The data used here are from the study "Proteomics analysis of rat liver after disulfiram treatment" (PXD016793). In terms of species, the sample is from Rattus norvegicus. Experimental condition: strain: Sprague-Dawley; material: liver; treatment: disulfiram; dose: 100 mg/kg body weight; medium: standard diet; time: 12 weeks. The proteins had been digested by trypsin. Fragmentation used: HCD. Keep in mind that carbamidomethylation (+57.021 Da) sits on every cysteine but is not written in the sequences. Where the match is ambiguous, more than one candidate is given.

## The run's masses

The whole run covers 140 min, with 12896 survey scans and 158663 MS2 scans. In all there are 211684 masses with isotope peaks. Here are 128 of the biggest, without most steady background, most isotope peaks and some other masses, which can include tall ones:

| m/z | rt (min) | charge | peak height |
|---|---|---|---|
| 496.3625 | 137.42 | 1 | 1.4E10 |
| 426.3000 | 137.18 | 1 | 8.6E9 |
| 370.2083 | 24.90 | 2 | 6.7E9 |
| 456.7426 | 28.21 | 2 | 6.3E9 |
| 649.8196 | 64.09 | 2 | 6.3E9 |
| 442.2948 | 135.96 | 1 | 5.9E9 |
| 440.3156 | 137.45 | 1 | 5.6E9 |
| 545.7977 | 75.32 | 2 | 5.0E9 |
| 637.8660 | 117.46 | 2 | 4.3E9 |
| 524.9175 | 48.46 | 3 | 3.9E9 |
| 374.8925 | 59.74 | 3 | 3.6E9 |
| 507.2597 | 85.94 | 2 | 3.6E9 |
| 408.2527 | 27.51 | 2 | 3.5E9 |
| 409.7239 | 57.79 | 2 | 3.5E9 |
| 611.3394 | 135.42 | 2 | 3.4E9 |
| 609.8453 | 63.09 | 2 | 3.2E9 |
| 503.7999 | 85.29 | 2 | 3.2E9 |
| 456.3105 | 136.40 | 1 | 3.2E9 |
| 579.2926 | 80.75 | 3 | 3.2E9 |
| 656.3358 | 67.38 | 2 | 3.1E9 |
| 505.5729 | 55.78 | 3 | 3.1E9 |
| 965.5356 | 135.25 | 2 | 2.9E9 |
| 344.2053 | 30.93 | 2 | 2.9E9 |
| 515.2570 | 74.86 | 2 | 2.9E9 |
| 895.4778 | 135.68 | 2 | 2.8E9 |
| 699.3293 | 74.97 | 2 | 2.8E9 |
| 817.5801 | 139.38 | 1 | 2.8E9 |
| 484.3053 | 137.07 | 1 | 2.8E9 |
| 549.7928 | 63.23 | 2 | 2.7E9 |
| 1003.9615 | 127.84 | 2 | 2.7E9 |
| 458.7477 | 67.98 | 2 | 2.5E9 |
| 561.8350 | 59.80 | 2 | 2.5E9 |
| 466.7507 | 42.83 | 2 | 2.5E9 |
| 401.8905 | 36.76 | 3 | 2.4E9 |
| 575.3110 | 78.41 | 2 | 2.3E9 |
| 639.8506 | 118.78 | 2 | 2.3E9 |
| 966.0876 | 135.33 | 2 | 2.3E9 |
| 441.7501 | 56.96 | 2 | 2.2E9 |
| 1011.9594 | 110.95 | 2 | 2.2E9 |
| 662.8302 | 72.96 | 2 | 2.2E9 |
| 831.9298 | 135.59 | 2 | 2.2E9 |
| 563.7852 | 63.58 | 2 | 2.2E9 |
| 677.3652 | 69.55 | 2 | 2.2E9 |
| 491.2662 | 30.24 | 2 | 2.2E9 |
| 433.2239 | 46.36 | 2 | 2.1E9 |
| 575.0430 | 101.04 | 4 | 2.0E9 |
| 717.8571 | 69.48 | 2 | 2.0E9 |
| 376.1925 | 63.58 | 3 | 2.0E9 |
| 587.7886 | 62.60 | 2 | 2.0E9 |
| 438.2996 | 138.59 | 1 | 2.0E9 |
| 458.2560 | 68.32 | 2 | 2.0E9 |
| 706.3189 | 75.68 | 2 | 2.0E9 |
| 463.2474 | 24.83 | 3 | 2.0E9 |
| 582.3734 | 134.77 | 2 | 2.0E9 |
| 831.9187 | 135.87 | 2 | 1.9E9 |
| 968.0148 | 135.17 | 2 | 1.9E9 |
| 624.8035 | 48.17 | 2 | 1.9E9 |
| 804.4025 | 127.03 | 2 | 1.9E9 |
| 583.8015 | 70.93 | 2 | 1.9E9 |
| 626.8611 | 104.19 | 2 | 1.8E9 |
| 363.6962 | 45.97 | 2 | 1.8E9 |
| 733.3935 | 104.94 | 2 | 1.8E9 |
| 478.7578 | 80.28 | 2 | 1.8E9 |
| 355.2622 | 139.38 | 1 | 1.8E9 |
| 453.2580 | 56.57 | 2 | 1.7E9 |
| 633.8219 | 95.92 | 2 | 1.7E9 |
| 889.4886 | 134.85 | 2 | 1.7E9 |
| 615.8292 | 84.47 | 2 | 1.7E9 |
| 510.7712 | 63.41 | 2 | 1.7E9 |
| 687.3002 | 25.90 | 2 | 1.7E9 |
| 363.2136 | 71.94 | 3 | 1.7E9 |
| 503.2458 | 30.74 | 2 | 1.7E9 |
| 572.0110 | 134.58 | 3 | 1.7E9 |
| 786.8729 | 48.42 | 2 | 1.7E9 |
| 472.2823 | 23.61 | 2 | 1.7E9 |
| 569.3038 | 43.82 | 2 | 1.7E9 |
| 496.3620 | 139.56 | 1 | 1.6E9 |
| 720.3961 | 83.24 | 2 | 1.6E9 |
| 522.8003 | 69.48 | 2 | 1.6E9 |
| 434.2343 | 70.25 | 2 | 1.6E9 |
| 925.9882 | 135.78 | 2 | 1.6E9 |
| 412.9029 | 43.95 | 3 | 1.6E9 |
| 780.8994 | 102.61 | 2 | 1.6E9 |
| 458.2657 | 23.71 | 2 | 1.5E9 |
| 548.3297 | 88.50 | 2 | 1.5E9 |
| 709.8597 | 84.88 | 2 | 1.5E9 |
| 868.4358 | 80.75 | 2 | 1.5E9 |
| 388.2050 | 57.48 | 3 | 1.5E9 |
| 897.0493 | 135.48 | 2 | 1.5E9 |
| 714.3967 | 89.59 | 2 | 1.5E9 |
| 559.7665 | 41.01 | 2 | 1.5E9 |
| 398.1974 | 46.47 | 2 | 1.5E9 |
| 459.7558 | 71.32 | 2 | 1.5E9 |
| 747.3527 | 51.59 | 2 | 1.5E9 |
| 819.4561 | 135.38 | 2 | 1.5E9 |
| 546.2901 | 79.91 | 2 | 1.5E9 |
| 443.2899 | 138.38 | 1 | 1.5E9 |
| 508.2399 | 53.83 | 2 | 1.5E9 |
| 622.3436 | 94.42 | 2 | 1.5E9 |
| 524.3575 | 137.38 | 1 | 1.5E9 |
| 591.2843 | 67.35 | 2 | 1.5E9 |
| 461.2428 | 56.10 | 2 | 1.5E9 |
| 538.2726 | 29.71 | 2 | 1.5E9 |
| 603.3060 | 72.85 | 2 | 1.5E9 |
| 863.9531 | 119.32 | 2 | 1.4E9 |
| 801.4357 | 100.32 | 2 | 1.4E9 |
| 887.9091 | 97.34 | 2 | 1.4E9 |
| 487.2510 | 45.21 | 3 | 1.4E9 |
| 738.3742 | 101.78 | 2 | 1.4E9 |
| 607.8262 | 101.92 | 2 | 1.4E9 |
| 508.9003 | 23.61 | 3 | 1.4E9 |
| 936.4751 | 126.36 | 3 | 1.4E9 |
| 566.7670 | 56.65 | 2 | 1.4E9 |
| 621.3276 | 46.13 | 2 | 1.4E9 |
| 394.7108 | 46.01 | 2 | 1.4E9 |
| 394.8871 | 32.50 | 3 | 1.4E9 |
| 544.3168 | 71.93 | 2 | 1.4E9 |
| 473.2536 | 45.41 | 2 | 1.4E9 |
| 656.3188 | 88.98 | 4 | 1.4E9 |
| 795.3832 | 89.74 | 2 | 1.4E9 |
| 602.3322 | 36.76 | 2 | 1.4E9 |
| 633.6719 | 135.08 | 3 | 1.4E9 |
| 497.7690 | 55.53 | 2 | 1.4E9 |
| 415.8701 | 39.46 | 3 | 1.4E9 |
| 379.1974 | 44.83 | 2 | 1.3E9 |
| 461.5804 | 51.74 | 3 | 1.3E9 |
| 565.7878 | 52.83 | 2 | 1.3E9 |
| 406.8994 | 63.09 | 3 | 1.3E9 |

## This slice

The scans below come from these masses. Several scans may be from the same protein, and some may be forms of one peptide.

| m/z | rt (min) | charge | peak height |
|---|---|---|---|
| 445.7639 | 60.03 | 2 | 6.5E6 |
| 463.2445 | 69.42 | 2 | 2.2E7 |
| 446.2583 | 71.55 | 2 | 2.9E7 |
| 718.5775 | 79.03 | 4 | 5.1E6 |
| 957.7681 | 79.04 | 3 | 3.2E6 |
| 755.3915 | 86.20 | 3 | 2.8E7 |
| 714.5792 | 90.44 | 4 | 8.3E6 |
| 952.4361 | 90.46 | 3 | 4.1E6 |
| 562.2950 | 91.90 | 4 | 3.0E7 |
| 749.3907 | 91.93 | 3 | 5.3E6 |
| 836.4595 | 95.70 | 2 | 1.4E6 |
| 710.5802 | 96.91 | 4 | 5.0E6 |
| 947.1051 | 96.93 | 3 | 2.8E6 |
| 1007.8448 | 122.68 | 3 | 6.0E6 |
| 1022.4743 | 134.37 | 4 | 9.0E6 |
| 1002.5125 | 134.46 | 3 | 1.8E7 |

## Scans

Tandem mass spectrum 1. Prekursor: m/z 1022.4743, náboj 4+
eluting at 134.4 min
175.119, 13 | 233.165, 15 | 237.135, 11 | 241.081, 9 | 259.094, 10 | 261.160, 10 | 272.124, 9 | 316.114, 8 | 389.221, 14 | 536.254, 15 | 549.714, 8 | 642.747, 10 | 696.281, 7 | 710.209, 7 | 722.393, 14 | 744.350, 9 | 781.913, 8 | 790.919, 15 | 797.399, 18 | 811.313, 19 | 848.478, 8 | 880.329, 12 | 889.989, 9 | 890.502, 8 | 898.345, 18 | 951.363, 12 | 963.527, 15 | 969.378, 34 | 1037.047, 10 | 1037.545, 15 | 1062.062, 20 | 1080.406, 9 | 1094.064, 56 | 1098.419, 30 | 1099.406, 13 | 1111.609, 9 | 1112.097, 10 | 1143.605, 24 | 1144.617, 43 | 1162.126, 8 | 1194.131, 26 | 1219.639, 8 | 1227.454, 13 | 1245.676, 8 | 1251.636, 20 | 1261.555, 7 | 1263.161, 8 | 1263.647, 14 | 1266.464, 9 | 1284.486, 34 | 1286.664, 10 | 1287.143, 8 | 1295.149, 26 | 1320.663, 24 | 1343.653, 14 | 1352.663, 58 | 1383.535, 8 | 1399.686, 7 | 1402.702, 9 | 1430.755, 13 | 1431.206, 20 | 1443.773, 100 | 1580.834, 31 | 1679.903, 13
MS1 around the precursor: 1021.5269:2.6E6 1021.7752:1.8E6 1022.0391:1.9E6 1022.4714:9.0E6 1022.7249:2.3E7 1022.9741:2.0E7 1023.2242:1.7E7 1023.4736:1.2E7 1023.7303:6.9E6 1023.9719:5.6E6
Top hit: FLQM(ox)CDSAEEGVDSDTVNM(ox)FVVHPTTPAQYFHLLR
Reliability: very high, 99%
Other possibilities: nothing close
Protein: 2-oxoadipate dehydrogenase complex component E1 (Dhtkd1, Q4KLP0)
Annotated peaks: 175.119 y1 | 233.165 a2 | 237.135 int(VH) | 241.081 int(EE-H2O) | 259.094 int(EE) | 261.160 b2 | 272.124 int(GVD) | 316.114 int(EEG) | 389.221 b3 | 536.254 b4 | 696.281 b5 | 722.393 y12 2+ | 744.350 int(PAQYFH) | 781.913 y13-H2O 2+ | 790.919 y13 2+ | 811.313 b6 | 848.478 y6 | 880.329 b7-H2O | 889.989 y15 2+ | 898.345 b7 | 951.363 b8-H2O | 963.527 y16 2+ | 969.378 b8 | 1037.047 y17 2+ | 1037.545 y17 2+ iso1 | 1062.062 y18-CH4SO 2+ | 1080.406 b9-H2O | 1094.064 y18 2+ | 1098.419 b9 | 1143.605 y19 2+ | 1144.617 y9 | 1162.126 y20-CH4SO 2+ | 1194.131 y20 2+ | 1219.639 y21-CH4SO 2+ | 1245.676 y10 | 1251.636 y21 2+ | 1284.486 b11 | 1295.149 y22 2+ | 1320.663 y23-CH4SO 2+ | 1343.653 y23-H2O 2+ | 1352.663 y23 2+ | 1443.773 y12 | 1580.834 y13 | 1679.903 y14

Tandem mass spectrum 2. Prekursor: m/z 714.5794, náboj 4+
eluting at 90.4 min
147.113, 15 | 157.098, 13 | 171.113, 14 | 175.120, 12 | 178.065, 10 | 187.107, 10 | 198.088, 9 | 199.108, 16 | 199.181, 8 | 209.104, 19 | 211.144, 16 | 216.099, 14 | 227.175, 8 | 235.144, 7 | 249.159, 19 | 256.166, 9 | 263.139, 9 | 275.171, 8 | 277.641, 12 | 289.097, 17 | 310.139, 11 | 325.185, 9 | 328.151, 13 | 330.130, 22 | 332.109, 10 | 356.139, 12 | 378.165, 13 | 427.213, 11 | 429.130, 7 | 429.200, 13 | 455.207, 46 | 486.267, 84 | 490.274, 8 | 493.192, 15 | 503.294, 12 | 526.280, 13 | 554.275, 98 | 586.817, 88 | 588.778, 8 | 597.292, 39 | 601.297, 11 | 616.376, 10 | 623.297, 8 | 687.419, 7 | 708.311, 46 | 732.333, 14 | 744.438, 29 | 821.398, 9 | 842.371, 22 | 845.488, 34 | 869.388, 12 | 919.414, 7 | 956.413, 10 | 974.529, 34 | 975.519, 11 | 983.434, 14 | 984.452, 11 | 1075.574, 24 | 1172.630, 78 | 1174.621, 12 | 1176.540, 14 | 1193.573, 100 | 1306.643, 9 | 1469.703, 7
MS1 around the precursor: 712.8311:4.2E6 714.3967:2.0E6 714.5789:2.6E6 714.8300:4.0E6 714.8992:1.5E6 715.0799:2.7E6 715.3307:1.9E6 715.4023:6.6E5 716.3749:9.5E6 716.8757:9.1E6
Top hit: HAM(ox)VVCQNTDDVYIPLNHMDPNQK
Reliability: very high, 99%
Other possibilities: nothing close
Protein: 2-oxoadipate dehydrogenase complex component E1 (Dhtkd1, Q4KLP0)
Annotated peaks: 147.113 y1 | 198.088 int(NT-H2O) | 209.104 b2 | 211.144 int(IP) | 216.099 int(NT) | 235.144 int(VY-CO) | 263.139 int(VY) | 275.171 y2 | 277.641 b5 2+ | 289.097 int(CQ) | 325.185 int(PLN) | 330.130 int(DDV) | 332.109 int(TDD) | 356.139 b3 | 378.165 int(DVY) | 427.213 a4 | 455.207 b4 | 486.267 y4 | 490.274 b5-CH4SO | 493.192 int(DDVY) | 526.280 a5 | 554.275 b5 | 588.778 y10-NH3 2+ | 597.292 y10 2+ | 601.297 y5 | 708.311 int(PLNHMD) | 732.333 y6 | 842.371 b7 | 869.388 y7 | 956.413 b8 | 983.434 y8 | 1176.540 y10-NH3 | 1193.573 y10 | 1306.643 y11 | 1469.703 y12
Likely interfering peptide: VGVPTETGALTLNR (2+, m/z 714.40): 157.098 b2 | 175.120 y1 | 256.166 b3 | 503.294 y4 | 616.376 y5 | 687.419 y6 | 744.438 y7 | 845.488 y8 | 974.529 y9 | 1075.574 y10 | 1172.630 y11

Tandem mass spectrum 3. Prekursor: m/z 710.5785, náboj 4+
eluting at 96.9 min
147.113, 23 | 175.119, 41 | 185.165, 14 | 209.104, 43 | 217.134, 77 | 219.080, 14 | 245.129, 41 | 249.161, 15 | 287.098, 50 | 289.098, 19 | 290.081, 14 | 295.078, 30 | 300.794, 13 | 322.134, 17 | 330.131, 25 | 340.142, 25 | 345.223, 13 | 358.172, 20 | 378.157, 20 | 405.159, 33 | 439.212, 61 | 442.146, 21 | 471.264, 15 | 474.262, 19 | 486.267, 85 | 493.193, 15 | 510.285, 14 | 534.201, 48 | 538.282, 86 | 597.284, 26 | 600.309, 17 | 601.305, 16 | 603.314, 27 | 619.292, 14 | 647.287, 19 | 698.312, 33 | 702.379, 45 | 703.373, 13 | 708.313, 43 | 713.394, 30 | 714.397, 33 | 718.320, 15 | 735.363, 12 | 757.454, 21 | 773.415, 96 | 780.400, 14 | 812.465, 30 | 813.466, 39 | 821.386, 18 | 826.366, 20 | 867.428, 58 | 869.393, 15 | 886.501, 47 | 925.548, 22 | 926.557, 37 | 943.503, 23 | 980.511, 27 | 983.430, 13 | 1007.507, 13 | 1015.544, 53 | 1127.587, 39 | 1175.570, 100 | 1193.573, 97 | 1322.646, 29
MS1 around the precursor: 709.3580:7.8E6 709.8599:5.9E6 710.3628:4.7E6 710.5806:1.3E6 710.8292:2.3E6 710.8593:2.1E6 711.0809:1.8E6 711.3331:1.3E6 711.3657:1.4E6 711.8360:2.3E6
Compared with scan 2, this peptide measures about 16.00 Da lighter. Recurring here: scan 2's b2, y1, y4, y7, y8, y10 and y10 2+. Moved by the same mass: scan 2's b3 to 340.142, b4 to 439.212, b5 to 538.282, b7 to 826.366.
Top hit: HAMVVCQNTDDVYIPLNHMDPNQK
Reliability: very high, 99%
Other possibilities: nothing close
Protein: 2-oxoadipate dehydrogenase complex component E1 (Dhtkd1, Q4KLP0)
Annotated peaks: 147.113 y1 | 209.104 b2 | 322.134 b3-H2O | 330.131 int(DDV) | 340.142 b3 | 439.212 b4 | 486.267 y4 | 493.193 int(DDVY) | 510.285 a5 | 538.282 b5 | 597.284 y10 2+ | 698.312 b6 | 708.313 int(PLNHMD) | 735.363 y12 2+ | 826.366 b7 | 869.393 y7 | 983.430 y8 | 1175.570 y10-H2O | 1193.573 y10
Likely interfering peptide: M(ox)M(ox)FLSSATAFQR (2+, m/z 711.33): 175.119 y1 | 295.078 b2 | 442.146 b3 | 780.400 y7 | 867.428 y8 | 980.511 y9 | 1127.587 y10

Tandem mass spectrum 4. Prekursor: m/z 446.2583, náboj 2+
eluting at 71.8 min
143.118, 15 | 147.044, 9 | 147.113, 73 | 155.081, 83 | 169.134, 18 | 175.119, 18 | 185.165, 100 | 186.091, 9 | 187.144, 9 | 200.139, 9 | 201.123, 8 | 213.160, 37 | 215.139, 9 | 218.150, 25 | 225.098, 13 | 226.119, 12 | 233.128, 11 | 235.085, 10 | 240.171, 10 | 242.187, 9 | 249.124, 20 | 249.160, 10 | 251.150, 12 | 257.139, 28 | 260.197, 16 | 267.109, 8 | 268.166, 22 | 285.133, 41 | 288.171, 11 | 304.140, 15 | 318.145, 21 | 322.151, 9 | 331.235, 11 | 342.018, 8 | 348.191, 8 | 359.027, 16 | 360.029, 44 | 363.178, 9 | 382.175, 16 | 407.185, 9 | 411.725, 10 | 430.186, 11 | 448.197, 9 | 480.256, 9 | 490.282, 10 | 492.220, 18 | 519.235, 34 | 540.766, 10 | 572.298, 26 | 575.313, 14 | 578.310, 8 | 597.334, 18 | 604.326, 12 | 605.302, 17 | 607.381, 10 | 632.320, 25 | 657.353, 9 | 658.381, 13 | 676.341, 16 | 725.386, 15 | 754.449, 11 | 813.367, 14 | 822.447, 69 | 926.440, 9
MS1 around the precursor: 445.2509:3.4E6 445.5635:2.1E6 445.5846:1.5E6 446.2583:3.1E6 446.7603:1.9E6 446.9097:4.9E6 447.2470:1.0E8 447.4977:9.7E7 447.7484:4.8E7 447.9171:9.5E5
Top hit: HFYALLK
Reliability: very high, 99%
Other possibilities: nothing close
Protein: 2-oxoadipate dehydrogenase complex component E1 (Dhtkd1, Q4KLP0)
Annotated peaks: 147.113 y1 | 242.187 y2-H2O | 257.139 a2 | 260.197 y2 | 285.133 b2 | 348.191 int(YAL) | 382.175 int(FYA) | 430.186 b3-H2O | 448.197 b3 | 519.235 b4 | 604.326 a5 | 607.381 y5 | 632.320 b5 | 754.449 y6

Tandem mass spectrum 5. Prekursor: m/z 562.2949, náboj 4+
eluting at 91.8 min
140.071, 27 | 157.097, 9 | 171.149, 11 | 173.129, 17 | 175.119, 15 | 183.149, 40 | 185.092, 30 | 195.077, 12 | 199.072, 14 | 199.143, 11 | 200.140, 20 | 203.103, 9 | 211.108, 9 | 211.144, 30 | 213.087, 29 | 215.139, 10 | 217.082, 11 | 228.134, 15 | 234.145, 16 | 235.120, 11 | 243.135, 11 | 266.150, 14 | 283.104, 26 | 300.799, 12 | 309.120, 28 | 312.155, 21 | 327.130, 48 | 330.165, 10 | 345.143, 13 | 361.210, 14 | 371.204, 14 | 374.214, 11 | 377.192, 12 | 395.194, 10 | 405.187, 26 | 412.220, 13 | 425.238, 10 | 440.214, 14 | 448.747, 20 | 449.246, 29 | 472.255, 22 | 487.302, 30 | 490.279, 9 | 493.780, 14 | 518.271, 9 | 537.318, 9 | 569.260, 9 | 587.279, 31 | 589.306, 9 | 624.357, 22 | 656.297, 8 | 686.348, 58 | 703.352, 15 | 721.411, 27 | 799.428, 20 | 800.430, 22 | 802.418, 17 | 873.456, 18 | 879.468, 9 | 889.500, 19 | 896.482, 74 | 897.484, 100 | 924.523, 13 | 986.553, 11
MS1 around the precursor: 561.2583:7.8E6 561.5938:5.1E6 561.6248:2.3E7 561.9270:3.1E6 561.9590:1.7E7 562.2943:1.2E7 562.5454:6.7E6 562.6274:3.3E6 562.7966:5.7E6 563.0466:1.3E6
Top hit: LN(-nh3)GHLANVAHYSPPAPHLQAR
Reliability: low, 60%
Other possibilities: another sequence or form, low, 40%
Protein: 2-oxoadipate dehydrogenase complex component E1 (Dhtkd1, Q4KLP0), if the peptide is right
Annotated peaks: 175.119 y1 | 211.108 b2 | 266.150 int(PPA) | 361.210 y6 2+ | 374.214 y3 | 377.192 a4 | 405.187 b4 | 487.302 y4 | 490.279 a5 | 493.780 y9 2+ | 518.271 b5 | 589.306 b6 | 624.357 y5 | 703.352 b7 | 721.411 y6 | 802.418 b8 | 873.456 b9 | 889.500 y8 | 986.553 y9

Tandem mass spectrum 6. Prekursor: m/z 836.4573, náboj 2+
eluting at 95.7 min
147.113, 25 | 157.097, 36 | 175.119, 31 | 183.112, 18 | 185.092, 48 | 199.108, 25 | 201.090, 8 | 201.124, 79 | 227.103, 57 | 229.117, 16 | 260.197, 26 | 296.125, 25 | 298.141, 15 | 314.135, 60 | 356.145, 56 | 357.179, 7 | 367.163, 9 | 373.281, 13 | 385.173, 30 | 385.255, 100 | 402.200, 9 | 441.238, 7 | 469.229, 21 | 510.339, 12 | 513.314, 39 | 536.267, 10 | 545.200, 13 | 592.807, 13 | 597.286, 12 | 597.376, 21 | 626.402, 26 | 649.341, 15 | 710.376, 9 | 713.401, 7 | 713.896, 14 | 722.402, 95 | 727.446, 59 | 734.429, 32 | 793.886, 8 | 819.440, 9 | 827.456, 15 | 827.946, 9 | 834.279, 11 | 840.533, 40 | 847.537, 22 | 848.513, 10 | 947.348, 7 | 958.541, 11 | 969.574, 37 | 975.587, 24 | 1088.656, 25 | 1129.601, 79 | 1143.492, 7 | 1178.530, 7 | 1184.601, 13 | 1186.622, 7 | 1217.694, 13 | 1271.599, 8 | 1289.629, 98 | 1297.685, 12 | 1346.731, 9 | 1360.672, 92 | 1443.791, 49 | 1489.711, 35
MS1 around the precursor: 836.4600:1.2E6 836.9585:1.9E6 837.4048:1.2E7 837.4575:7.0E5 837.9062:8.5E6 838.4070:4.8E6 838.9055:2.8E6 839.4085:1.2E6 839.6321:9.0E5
Top hit: EVPEELQLHSHLLK
Reliability: very high, 99%
Other possibilities: nothing close
Protein: 2-oxoadipate dehydrogenase complex component E1 (Dhtkd1, Q4KLP0)
Annotated peaks: 147.113 y1 | 201.124 a2 | 229.117 b2 | 260.197 y2 | 356.145 int(PEE) | 373.281 y3 | 469.229 int(PEEL) | 510.339 y4 | 597.286 int(PEELQ) | 597.376 y5 | 710.376 int(PEELQL) | 713.401 y12-H2O 2+ | 713.896 y12-NH3 2+ | 722.402 y12 2+ | 734.429 y6 | 827.456 prec-H2O 2+ | 827.946 prec-NH3 2+ | 958.541 y8-NH3 | 1088.656 y9 | 1217.694 y10 | 1346.731 y11 | 1443.791 y12

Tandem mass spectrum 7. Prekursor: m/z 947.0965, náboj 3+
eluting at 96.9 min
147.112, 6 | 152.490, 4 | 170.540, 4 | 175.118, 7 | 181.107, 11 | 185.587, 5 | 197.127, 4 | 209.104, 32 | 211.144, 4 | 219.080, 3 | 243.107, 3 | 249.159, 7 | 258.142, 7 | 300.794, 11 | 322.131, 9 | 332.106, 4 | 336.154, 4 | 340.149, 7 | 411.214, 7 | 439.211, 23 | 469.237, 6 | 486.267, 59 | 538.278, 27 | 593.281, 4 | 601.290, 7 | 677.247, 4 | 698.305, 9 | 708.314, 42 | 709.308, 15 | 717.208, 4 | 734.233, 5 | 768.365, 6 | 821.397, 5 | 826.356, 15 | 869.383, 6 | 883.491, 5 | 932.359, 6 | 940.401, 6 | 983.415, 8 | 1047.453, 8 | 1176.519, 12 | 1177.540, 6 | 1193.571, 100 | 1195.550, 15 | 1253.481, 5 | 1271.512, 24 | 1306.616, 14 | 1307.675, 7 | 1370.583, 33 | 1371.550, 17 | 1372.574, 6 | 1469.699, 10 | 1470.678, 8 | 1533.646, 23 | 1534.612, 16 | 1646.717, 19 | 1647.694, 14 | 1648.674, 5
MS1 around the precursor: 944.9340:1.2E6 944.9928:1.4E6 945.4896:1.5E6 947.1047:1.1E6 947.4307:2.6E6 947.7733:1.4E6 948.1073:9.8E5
Same neutral mass as scan 3, in a different charge state and at about the same time. Shared peaks include scan 3's b4, b5, b6, b7, y1, y4, y7 and y10.
Top hit: HAMVVCQNTDDVYIPLNHMDPNQK
Reliability: high, 90%
Other possibilities: nothing close
Protein: 2-oxoadipate dehydrogenase complex component E1 (Dhtkd1, Q4KLP0)
Annotated peaks: 147.112 y1 | 181.107 a2 | 209.104 b2 | 211.144 int(IP) | 243.107 int(QN) | 258.142 y2-NH3 | 322.131 b3-H2O | 332.106 int(TDD) | 340.149 b3 | 411.214 a4 | 439.211 b4 | 469.237 y4-NH3 | 486.267 y4 | 538.278 b5 | 593.281 int(PLNHM) | 601.290 y5 | 698.305 b6 | 708.314 int(PLNHMD) | 826.356 b7 | 869.383 y7 | 940.401 b8 | 1177.540 b20 2+ | 1193.571 y10 | 1253.481 b11-H2O | 1271.512 b11 | 1370.583 b12 | 1469.699 y12 | 1533.646 b13 | 1646.717 b14

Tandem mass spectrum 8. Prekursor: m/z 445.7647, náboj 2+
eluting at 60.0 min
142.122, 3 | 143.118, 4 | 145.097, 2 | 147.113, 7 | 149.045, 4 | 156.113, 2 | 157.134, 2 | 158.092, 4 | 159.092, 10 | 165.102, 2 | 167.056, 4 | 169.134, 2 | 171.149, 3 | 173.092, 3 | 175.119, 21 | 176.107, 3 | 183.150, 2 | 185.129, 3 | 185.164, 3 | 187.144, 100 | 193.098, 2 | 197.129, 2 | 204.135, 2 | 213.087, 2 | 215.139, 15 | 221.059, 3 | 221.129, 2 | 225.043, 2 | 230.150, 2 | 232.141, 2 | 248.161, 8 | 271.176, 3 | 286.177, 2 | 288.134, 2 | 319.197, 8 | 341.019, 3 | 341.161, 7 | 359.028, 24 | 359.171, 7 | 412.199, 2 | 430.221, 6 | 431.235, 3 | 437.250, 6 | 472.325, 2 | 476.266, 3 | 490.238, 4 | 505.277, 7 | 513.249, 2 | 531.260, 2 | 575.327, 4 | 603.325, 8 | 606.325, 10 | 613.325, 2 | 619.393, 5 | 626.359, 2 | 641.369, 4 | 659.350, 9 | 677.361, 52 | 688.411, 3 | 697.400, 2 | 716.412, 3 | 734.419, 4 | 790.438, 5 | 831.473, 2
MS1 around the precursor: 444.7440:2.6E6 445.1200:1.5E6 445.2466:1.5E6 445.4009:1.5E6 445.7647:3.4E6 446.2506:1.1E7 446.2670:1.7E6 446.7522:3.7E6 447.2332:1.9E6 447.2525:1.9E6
Top hit: RDFAIIR
Reliability: high, 90%
Other possibilities: nothing close
Protein: 2-oxoadipate dehydrogenase complex component E1 (Dhtkd1, Q4KLP0)
Annotated peaks: 158.092 y1-NH3 | 175.119 y1 | 271.176 y2-NH3 | 437.250 prec-NH3 2+ | 472.325 y4 | 490.238 b4 | 575.327 a5 | 603.325 b5 | 619.393 y5 | 688.411 a6 | 716.412 b6 | 734.419 y6

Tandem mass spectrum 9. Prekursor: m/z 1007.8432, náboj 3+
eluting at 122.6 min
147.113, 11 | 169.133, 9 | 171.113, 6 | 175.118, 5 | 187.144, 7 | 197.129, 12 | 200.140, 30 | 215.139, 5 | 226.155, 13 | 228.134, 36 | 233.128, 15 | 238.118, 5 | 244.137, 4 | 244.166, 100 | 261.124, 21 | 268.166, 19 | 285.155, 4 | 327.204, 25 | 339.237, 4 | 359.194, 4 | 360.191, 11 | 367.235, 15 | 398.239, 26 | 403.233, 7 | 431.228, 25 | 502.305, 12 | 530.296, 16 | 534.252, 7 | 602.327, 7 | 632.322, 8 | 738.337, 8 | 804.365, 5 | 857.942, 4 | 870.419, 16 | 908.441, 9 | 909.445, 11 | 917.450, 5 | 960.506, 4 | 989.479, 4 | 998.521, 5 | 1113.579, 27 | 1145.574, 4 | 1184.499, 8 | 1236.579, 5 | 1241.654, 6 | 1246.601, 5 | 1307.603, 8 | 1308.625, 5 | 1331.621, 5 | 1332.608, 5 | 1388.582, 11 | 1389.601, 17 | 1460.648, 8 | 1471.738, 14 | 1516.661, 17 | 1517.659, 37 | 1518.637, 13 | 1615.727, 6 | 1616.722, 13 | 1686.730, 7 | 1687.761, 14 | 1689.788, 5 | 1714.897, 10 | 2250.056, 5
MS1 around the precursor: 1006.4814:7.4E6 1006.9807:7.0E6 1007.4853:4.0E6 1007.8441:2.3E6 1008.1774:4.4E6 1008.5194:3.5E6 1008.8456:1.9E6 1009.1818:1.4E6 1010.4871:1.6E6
Top hit: YPVAVSTLEEM(ox)APGTAFKPVIGDSSVDPK
Reliability: very high, 99%
Other possibilities: nothing close
Protein: 2-oxoadipate dehydrogenase complex component E1 (Dhtkd1, Q4KLP0)
Annotated peaks: 147.113 y1 | 226.155 y2-H2O | 233.128 a2 | 244.166 y2 | 261.124 b2 | 268.166 int(PVA) | 359.194 y3 | 360.191 b3 | 367.235 int(PVAV) | 403.233 a4 | 431.228 b4 | 502.305 a5 | 530.296 b5 | 602.327 int(PGTAFK) | 632.322 y6 | 804.365 y8 | 857.942 y17 2+ | 917.450 y9 | 960.506 b9 | 998.521 y10-H2O | 1113.579 y11 | 1236.579 b11 | 1241.654 y12 | 1246.601 y24 2+ | 1307.603 b12 | 1714.897 y17
Likely interfering peptide: NIVAVGAGFCDGLGFGDNTK (2+, m/z 1006.48): 228.134 b2 | 327.204 b3 | 398.239 b4 | 534.252 y5 | 738.337 y7 | 908.441 y9 | 989.479 b10

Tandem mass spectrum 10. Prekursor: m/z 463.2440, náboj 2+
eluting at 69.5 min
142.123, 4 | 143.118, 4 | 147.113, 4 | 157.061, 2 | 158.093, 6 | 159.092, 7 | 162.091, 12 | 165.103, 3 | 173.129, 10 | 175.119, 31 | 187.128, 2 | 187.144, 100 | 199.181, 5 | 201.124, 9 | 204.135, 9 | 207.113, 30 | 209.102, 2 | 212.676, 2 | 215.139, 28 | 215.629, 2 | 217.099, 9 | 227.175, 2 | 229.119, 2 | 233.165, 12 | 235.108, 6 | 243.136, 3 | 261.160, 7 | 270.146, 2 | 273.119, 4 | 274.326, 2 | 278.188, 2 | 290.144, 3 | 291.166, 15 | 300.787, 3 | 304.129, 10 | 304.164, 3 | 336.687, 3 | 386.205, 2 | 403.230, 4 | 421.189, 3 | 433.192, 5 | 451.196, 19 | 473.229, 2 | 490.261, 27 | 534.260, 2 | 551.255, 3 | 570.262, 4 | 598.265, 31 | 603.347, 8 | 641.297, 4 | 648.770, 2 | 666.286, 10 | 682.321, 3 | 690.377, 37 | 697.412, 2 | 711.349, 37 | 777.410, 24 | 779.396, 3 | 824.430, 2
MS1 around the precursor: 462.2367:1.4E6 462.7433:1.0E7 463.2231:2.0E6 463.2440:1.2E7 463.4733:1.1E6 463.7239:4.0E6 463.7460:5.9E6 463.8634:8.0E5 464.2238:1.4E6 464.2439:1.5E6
Top hit: TLIFCSGK
Reliability: very high, 99%
Other possibilities: nothing close
Protein: 2-oxoadipate dehydrogenase complex component E1 (Dhtkd1, Q4KLP0)
Annotated peaks: 147.113 y1 | 187.144 a2 | 199.181 int(LI-CO) | 204.135 y2 | 215.139 b2 | 217.099 y4-H2O 2+ | 227.175 int(LI) | 233.165 int(IF-CO) | 261.160 int(IF) | 291.166 y3 | 421.189 int(IFC) | 451.196 y4 | 598.265 y5 | 711.349 y6 | 824.430 y7
Likely interfering peptide: FSSLSLDR (2+, m/z 462.74): 175.119 y1 | 235.108 b2 | 290.144 y2 | 403.230 y3 | 490.261 y4 | 603.347 y5 | 690.377 y6 | 777.410 y7

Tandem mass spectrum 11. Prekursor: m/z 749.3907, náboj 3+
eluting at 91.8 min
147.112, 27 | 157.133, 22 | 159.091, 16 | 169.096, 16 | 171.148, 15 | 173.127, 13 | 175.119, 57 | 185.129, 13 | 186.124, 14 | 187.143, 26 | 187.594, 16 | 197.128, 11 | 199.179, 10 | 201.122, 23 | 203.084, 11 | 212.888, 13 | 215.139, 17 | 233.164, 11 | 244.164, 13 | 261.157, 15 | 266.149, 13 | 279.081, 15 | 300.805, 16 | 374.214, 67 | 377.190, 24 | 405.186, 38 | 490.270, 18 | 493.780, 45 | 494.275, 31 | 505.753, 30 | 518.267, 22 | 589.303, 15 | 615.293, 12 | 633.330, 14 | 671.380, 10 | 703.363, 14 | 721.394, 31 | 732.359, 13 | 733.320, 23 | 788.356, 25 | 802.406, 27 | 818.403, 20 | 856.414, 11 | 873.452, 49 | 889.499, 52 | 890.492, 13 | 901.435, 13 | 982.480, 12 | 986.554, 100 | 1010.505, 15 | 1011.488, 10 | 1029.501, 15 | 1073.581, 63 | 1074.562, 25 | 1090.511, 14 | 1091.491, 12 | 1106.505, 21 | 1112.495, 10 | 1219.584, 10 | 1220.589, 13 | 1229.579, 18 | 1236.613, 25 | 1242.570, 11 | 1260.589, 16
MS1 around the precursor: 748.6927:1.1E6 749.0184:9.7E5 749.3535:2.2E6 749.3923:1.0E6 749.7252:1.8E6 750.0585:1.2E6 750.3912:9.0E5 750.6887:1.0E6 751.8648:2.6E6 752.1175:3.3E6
Top hit: LN(-nh3)GHLANVAHYSPPAPHLQAR
Reliability: moderate, 70%
Other possibilities: another sequence or form, very low, 30%
Protein: 2-oxoadipate dehydrogenase complex component E1 (Dhtkd1, Q4KLP0), if the peptide is right
Annotated peaks: 157.133 int(LA-CO) | 169.096 int(PA) | 175.119 y1 | 185.129 int(LA) | 266.149 int(PPA) | 374.214 y3 | 377.190 a4 | 405.186 b4 | 493.780 y9 2+ | 505.753 b10 2+ | 518.267 b5 | 589.303 b6 | 703.363 b7 | 802.406 b8 | 856.414 b9-NH3 | 873.452 b9 | 889.499 y8 | 986.554 y9 | 1010.505 b10 | 1073.581 y10 | 1260.589 b12

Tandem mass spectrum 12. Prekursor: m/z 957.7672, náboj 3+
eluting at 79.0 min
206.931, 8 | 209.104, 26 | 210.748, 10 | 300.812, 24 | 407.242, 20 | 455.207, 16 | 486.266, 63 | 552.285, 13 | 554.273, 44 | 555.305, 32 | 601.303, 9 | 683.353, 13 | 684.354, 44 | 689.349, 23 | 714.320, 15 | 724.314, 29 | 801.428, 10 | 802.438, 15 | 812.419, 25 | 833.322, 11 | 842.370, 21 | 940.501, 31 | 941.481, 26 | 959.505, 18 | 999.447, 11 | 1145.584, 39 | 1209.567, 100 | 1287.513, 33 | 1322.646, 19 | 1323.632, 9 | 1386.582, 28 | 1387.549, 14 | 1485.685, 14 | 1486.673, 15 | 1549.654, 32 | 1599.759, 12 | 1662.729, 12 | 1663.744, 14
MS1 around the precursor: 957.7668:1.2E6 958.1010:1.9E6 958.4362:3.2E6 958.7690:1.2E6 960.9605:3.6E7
Against scan 2, this peptide measures about 15.99 Da heavier. Recurring here: that scan's b2, b4, b5, b7, y4 and y5. Moved by the same mass: that scan's y8 to 999.447, y10 to 1209.567, y11 to 1322.646.
Top hit: HAM(ox)VVCQNTDDVYIPLNHM(ox)DPNQK
Reliability: very high, 99%
Other possibilities: nothing close
Protein: 2-oxoadipate dehydrogenase complex component E1 (Dhtkd1, Q4KLP0)
Annotated peaks: 209.104 b2 | 455.207 b4 | 486.266 y4 | 554.273 b5 | 601.303 y5 | 714.320 b6 | 724.314 int(PLNHM(ox)D) | 842.370 b7 | 999.447 y8 | 1209.567 y10 | 1287.513 b11 | 1322.646 y11 | 1386.582 b12 | 1549.654 b13 | 1662.729 b14 | 1663.744 b14 iso1

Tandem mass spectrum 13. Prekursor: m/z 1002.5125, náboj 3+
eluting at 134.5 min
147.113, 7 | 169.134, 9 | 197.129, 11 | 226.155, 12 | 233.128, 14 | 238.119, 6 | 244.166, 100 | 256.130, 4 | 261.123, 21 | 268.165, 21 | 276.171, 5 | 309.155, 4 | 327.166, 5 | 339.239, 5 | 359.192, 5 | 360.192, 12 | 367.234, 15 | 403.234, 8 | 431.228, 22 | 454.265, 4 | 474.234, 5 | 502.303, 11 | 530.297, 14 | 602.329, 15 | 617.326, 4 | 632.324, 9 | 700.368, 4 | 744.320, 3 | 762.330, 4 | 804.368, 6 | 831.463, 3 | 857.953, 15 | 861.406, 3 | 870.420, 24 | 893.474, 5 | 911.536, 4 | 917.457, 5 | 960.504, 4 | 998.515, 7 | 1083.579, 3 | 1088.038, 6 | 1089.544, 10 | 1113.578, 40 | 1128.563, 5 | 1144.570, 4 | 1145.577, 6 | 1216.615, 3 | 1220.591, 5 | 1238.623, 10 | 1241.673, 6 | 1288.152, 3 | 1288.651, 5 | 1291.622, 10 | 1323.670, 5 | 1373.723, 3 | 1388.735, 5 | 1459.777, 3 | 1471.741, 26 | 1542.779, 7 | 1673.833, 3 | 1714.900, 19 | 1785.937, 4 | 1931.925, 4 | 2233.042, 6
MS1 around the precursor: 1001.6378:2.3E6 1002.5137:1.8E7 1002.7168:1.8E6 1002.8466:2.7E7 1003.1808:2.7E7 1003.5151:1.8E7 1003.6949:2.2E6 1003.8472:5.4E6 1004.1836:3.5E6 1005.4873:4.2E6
Against scan 9, this peptide measures about 15.99 Da lighter. The peaks in common include scan 9's y3, y6, y8, y9, y11, y12, y17 and y17 2+. Moved by the same mass, divided by the ion's charge: that scan's b11 to 1220.591, b12 to 1291.622, y24 2+ to 1238.623.
Top hit: YPVAVSTLEEMAPGTAFKPVIGDSSVDPK
Reliability: very high, 98%
Other possibilities: nothing close
Protein: 2-oxoadipate dehydrogenase complex component E1 (Dhtkd1, Q4KLP0)
Annotated peaks: 147.113 y1 | 169.134 int(PV-CO) | 197.129 int(PV) | 226.155 y2-H2O | 233.128 a2 | 238.119 int(PGT-H2O) | 244.166 y2 | 256.130 int(PGT) | 261.123 b2 | 268.165 int(PVA) | 276.171 int(FK) | 327.166 int(APGT) | 359.192 y3 | 360.192 b3 | 367.234 int(PVAV) | 403.234 a4 | 431.228 b4 | 454.265 int(PVAVS) | 474.234 int(PGTAF) | 502.303 a5 | 530.297 b5 | 602.329 int(PGTAFK) | 617.326 b6 | 632.324 y6 | 700.368 b7-H2O | 804.368 y8 | 831.463 b8 | 857.953 y17 2+ | 893.474 y18 2+ | 917.457 y9 | 960.504 b9 | 998.515 y10-H2O | 1088.038 y21 2+ | 1089.544 b10 | 1113.578 y11 | 1144.570 y22 2+ | 1220.591 b11 | 1238.623 y24 2+ | 1241.673 y12 | 1288.152 y25 2+ | 1288.651 y25 2+ iso1 | 1291.622 b12 | 1323.670 y26 2+ | 1388.735 y13 | 1459.777 y14 | 1714.900 y17 | 1785.937 y18

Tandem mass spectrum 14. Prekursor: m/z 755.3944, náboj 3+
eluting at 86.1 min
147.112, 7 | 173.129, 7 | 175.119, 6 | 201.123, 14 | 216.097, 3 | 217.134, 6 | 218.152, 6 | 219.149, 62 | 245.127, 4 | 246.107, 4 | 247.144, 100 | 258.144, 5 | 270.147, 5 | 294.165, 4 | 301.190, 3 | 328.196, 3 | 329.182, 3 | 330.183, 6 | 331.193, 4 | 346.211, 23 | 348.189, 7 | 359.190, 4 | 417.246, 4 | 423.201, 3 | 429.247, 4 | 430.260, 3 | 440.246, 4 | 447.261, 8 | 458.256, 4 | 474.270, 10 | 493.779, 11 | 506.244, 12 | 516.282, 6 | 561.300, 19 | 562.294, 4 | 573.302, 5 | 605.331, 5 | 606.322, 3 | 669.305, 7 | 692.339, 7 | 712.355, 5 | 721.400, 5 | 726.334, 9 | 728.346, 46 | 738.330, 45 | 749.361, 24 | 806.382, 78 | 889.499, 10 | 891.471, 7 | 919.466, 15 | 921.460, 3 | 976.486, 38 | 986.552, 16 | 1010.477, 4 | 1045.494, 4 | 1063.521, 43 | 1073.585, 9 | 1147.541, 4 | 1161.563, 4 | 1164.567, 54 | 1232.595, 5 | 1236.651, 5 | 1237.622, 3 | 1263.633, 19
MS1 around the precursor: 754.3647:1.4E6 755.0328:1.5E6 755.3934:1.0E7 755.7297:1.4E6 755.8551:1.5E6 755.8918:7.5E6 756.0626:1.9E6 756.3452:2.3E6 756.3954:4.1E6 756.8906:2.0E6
Top hit: LN(deam)GHLANVAHYSPPAPHLQAR
Reliability: moderate, 75%
Other possibilities: another sequence or form, very low, 25%
Protein: 2-oxoadipate dehydrogenase complex component E1 (Dhtkd1, Q4KLP0), if the peptide is right
Annotated peaks: 175.119 y1 | 201.123 a2 | 258.144 a3 | 423.201 b4 | 493.779 y9 2+ | 721.400 y6 | 728.346 b14-NH3 2+ | 889.499 y8 | 891.471 b9 | 986.552 y9 | 1073.585 y10 | 1236.651 y11

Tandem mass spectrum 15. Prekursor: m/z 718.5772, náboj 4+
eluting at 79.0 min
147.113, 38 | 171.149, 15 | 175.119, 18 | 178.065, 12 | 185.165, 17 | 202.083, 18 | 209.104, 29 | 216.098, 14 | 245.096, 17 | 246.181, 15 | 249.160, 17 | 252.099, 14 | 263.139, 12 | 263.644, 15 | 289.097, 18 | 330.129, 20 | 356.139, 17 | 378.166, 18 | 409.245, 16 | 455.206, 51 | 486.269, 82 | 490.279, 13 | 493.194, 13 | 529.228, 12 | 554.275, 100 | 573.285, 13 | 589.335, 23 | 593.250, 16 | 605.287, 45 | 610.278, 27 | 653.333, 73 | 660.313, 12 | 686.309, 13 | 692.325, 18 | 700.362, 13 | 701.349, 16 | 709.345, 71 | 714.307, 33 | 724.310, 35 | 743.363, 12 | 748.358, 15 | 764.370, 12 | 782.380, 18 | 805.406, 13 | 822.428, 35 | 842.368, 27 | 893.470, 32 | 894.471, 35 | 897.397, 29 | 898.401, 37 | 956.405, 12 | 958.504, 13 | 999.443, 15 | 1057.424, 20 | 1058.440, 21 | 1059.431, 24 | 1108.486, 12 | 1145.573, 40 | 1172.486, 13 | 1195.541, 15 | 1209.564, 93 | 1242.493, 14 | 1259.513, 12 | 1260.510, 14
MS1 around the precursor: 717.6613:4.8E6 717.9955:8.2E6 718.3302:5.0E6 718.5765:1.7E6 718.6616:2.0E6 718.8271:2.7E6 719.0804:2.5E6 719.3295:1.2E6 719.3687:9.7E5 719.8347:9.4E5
Same neutral mass as scan 12, at another charge and at about the same time. Shared peaks include that scan's b2, b4, b5, b6, b7, y4, y8 and y10.
Top hit: HAM(ox)VVCQNTDDVYIPLNHM(ox)DPNQK
Reliability: very high, 99%
Other possibilities: nothing close
Protein: 2-oxoadipate dehydrogenase complex component E1 (Dhtkd1, Q4KLP0)
Annotated peaks: 147.113 y1 | 209.104 b2 | 330.129 int(DDV) | 356.139 b3 | 378.166 int(DVY) | 455.206 b4 | 486.269 y4 | 490.279 b5-CH4SO | 493.194 int(DDVY) | 529.228 b9 2+ | 554.275 b5 | 573.285 y10-CH4SO 2+ | 605.287 y10 2+ | 686.309 a6 | 714.307 b6 | 724.310 int(PLNHM(ox)D) | 743.363 y12 2+ | 842.368 b7 | 956.405 b8 | 999.443 y8 | 1108.486 b10-CH4SO | 1145.573 y10-CH4SO | 1172.486 b10 | 1209.564 y10
Likely interfering peptide: QAHLCVLASNCDEPM(ox)YVK (3+, m/z 717.66): 246.181 y2 | 409.245 y3 | 610.278 b5 | 653.333 y5 | 709.345 b6 | 782.380 y6 | 822.428 b7 | 893.470 b8 | 897.397 y7

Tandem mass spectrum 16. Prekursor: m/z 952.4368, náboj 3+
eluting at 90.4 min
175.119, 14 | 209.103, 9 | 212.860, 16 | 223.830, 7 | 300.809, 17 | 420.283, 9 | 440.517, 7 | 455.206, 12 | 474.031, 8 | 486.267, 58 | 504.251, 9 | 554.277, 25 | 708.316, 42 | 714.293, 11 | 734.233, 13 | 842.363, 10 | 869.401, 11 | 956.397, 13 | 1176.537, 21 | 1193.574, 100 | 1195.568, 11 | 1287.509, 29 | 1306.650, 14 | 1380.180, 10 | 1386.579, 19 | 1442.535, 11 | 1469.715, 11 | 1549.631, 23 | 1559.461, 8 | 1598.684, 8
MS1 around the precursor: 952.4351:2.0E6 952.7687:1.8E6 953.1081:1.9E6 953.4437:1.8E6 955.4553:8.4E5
Same neutral mass as scan 2, at another charge and at about the same time. The peaks in common include that scan's b5, b7, b8, y4, y7, y10, y11 and y12.
Top hit: HAM(ox)VVCQNTDDVYIPLNHMDPNQK
Reliability: very high, 99%
Other possibilities: nothing close
Protein: 2-oxoadipate dehydrogenase complex component E1 (Dhtkd1, Q4KLP0)
Annotated peaks: 209.103 b2 | 455.206 b4 | 486.267 y4 | 554.277 b5 | 708.316 int(PLNHMD) | 714.293 b6 | 842.363 b7 | 869.401 y7 | 956.397 b8 | 1176.537 y10-NH3 | 1193.574 y10 | 1287.509 b11 | 1306.650 y11 | 1386.579 b12 | 1469.715 y12 | 1549.631 b13

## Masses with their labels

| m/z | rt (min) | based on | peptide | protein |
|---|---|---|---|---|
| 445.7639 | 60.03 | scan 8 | RDFAIIR | Dhtkd1 |
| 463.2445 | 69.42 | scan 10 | TLIFCSGK | Dhtkd1 |
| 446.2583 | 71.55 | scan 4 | HFYALLK | Dhtkd1 |
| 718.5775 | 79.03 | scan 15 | HAM(ox)VVCQNTDDVYIPLNHM(ox)DPNQK | Dhtkd1 |
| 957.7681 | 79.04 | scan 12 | HAM(ox)VVCQNTDDVYIPLNHM(ox)DPNQK | Dhtkd1 |
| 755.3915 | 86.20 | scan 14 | LN(deam)GHLANVAHYSPPAPHLQAR (uncertain) | Dhtkd1, if the peptide is right |
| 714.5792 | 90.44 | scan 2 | HAM(ox)VVCQNTDDVYIPLNHMDPNQK | Dhtkd1 |
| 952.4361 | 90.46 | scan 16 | HAM(ox)VVCQNTDDVYIPLNHMDPNQK | Dhtkd1 |
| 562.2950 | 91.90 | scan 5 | LN(-nh3)GHLANVAHYSPPAPHLQAR (uncertain) | Dhtkd1, if the peptide is right |
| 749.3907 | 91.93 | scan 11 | LN(-nh3)GHLANVAHYSPPAPHLQAR (uncertain) | Dhtkd1, if the peptide is right |
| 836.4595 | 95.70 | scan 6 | EVPEELQLHSHLLK | Dhtkd1 |
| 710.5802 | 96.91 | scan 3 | HAMVVCQNTDDVYIPLNHMDPNQK | Dhtkd1 |
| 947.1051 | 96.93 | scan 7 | HAMVVCQNTDDVYIPLNHMDPNQK | Dhtkd1 |
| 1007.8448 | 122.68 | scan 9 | YPVAVSTLEEM(ox)APGTAFKPVIGDSSVDPK | Dhtkd1 |
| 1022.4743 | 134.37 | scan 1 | FLQM(ox)CDSAEEGVDSDTVNM(ox)FVVHPTTPAQYFHLLR | Dhtkd1 |
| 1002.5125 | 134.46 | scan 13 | YPVAVSTLEEMAPGTAFKPVIGDSSVDPK | Dhtkd1 |

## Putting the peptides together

- Scans 1, 2, 3, 4, 6, 7, 8, 9, 10, 12, 13, 15 and 16: 7 peptides of 2-oxoadipate dehydrogenase complex component E1 (Dhtkd1, Q4KLP0). These scans cover residues 540-553, 605-628, 716-750, 772-800, 804-818 and 828-834 of its 920 residues. Scans 5, 11 and 14 may belong here too.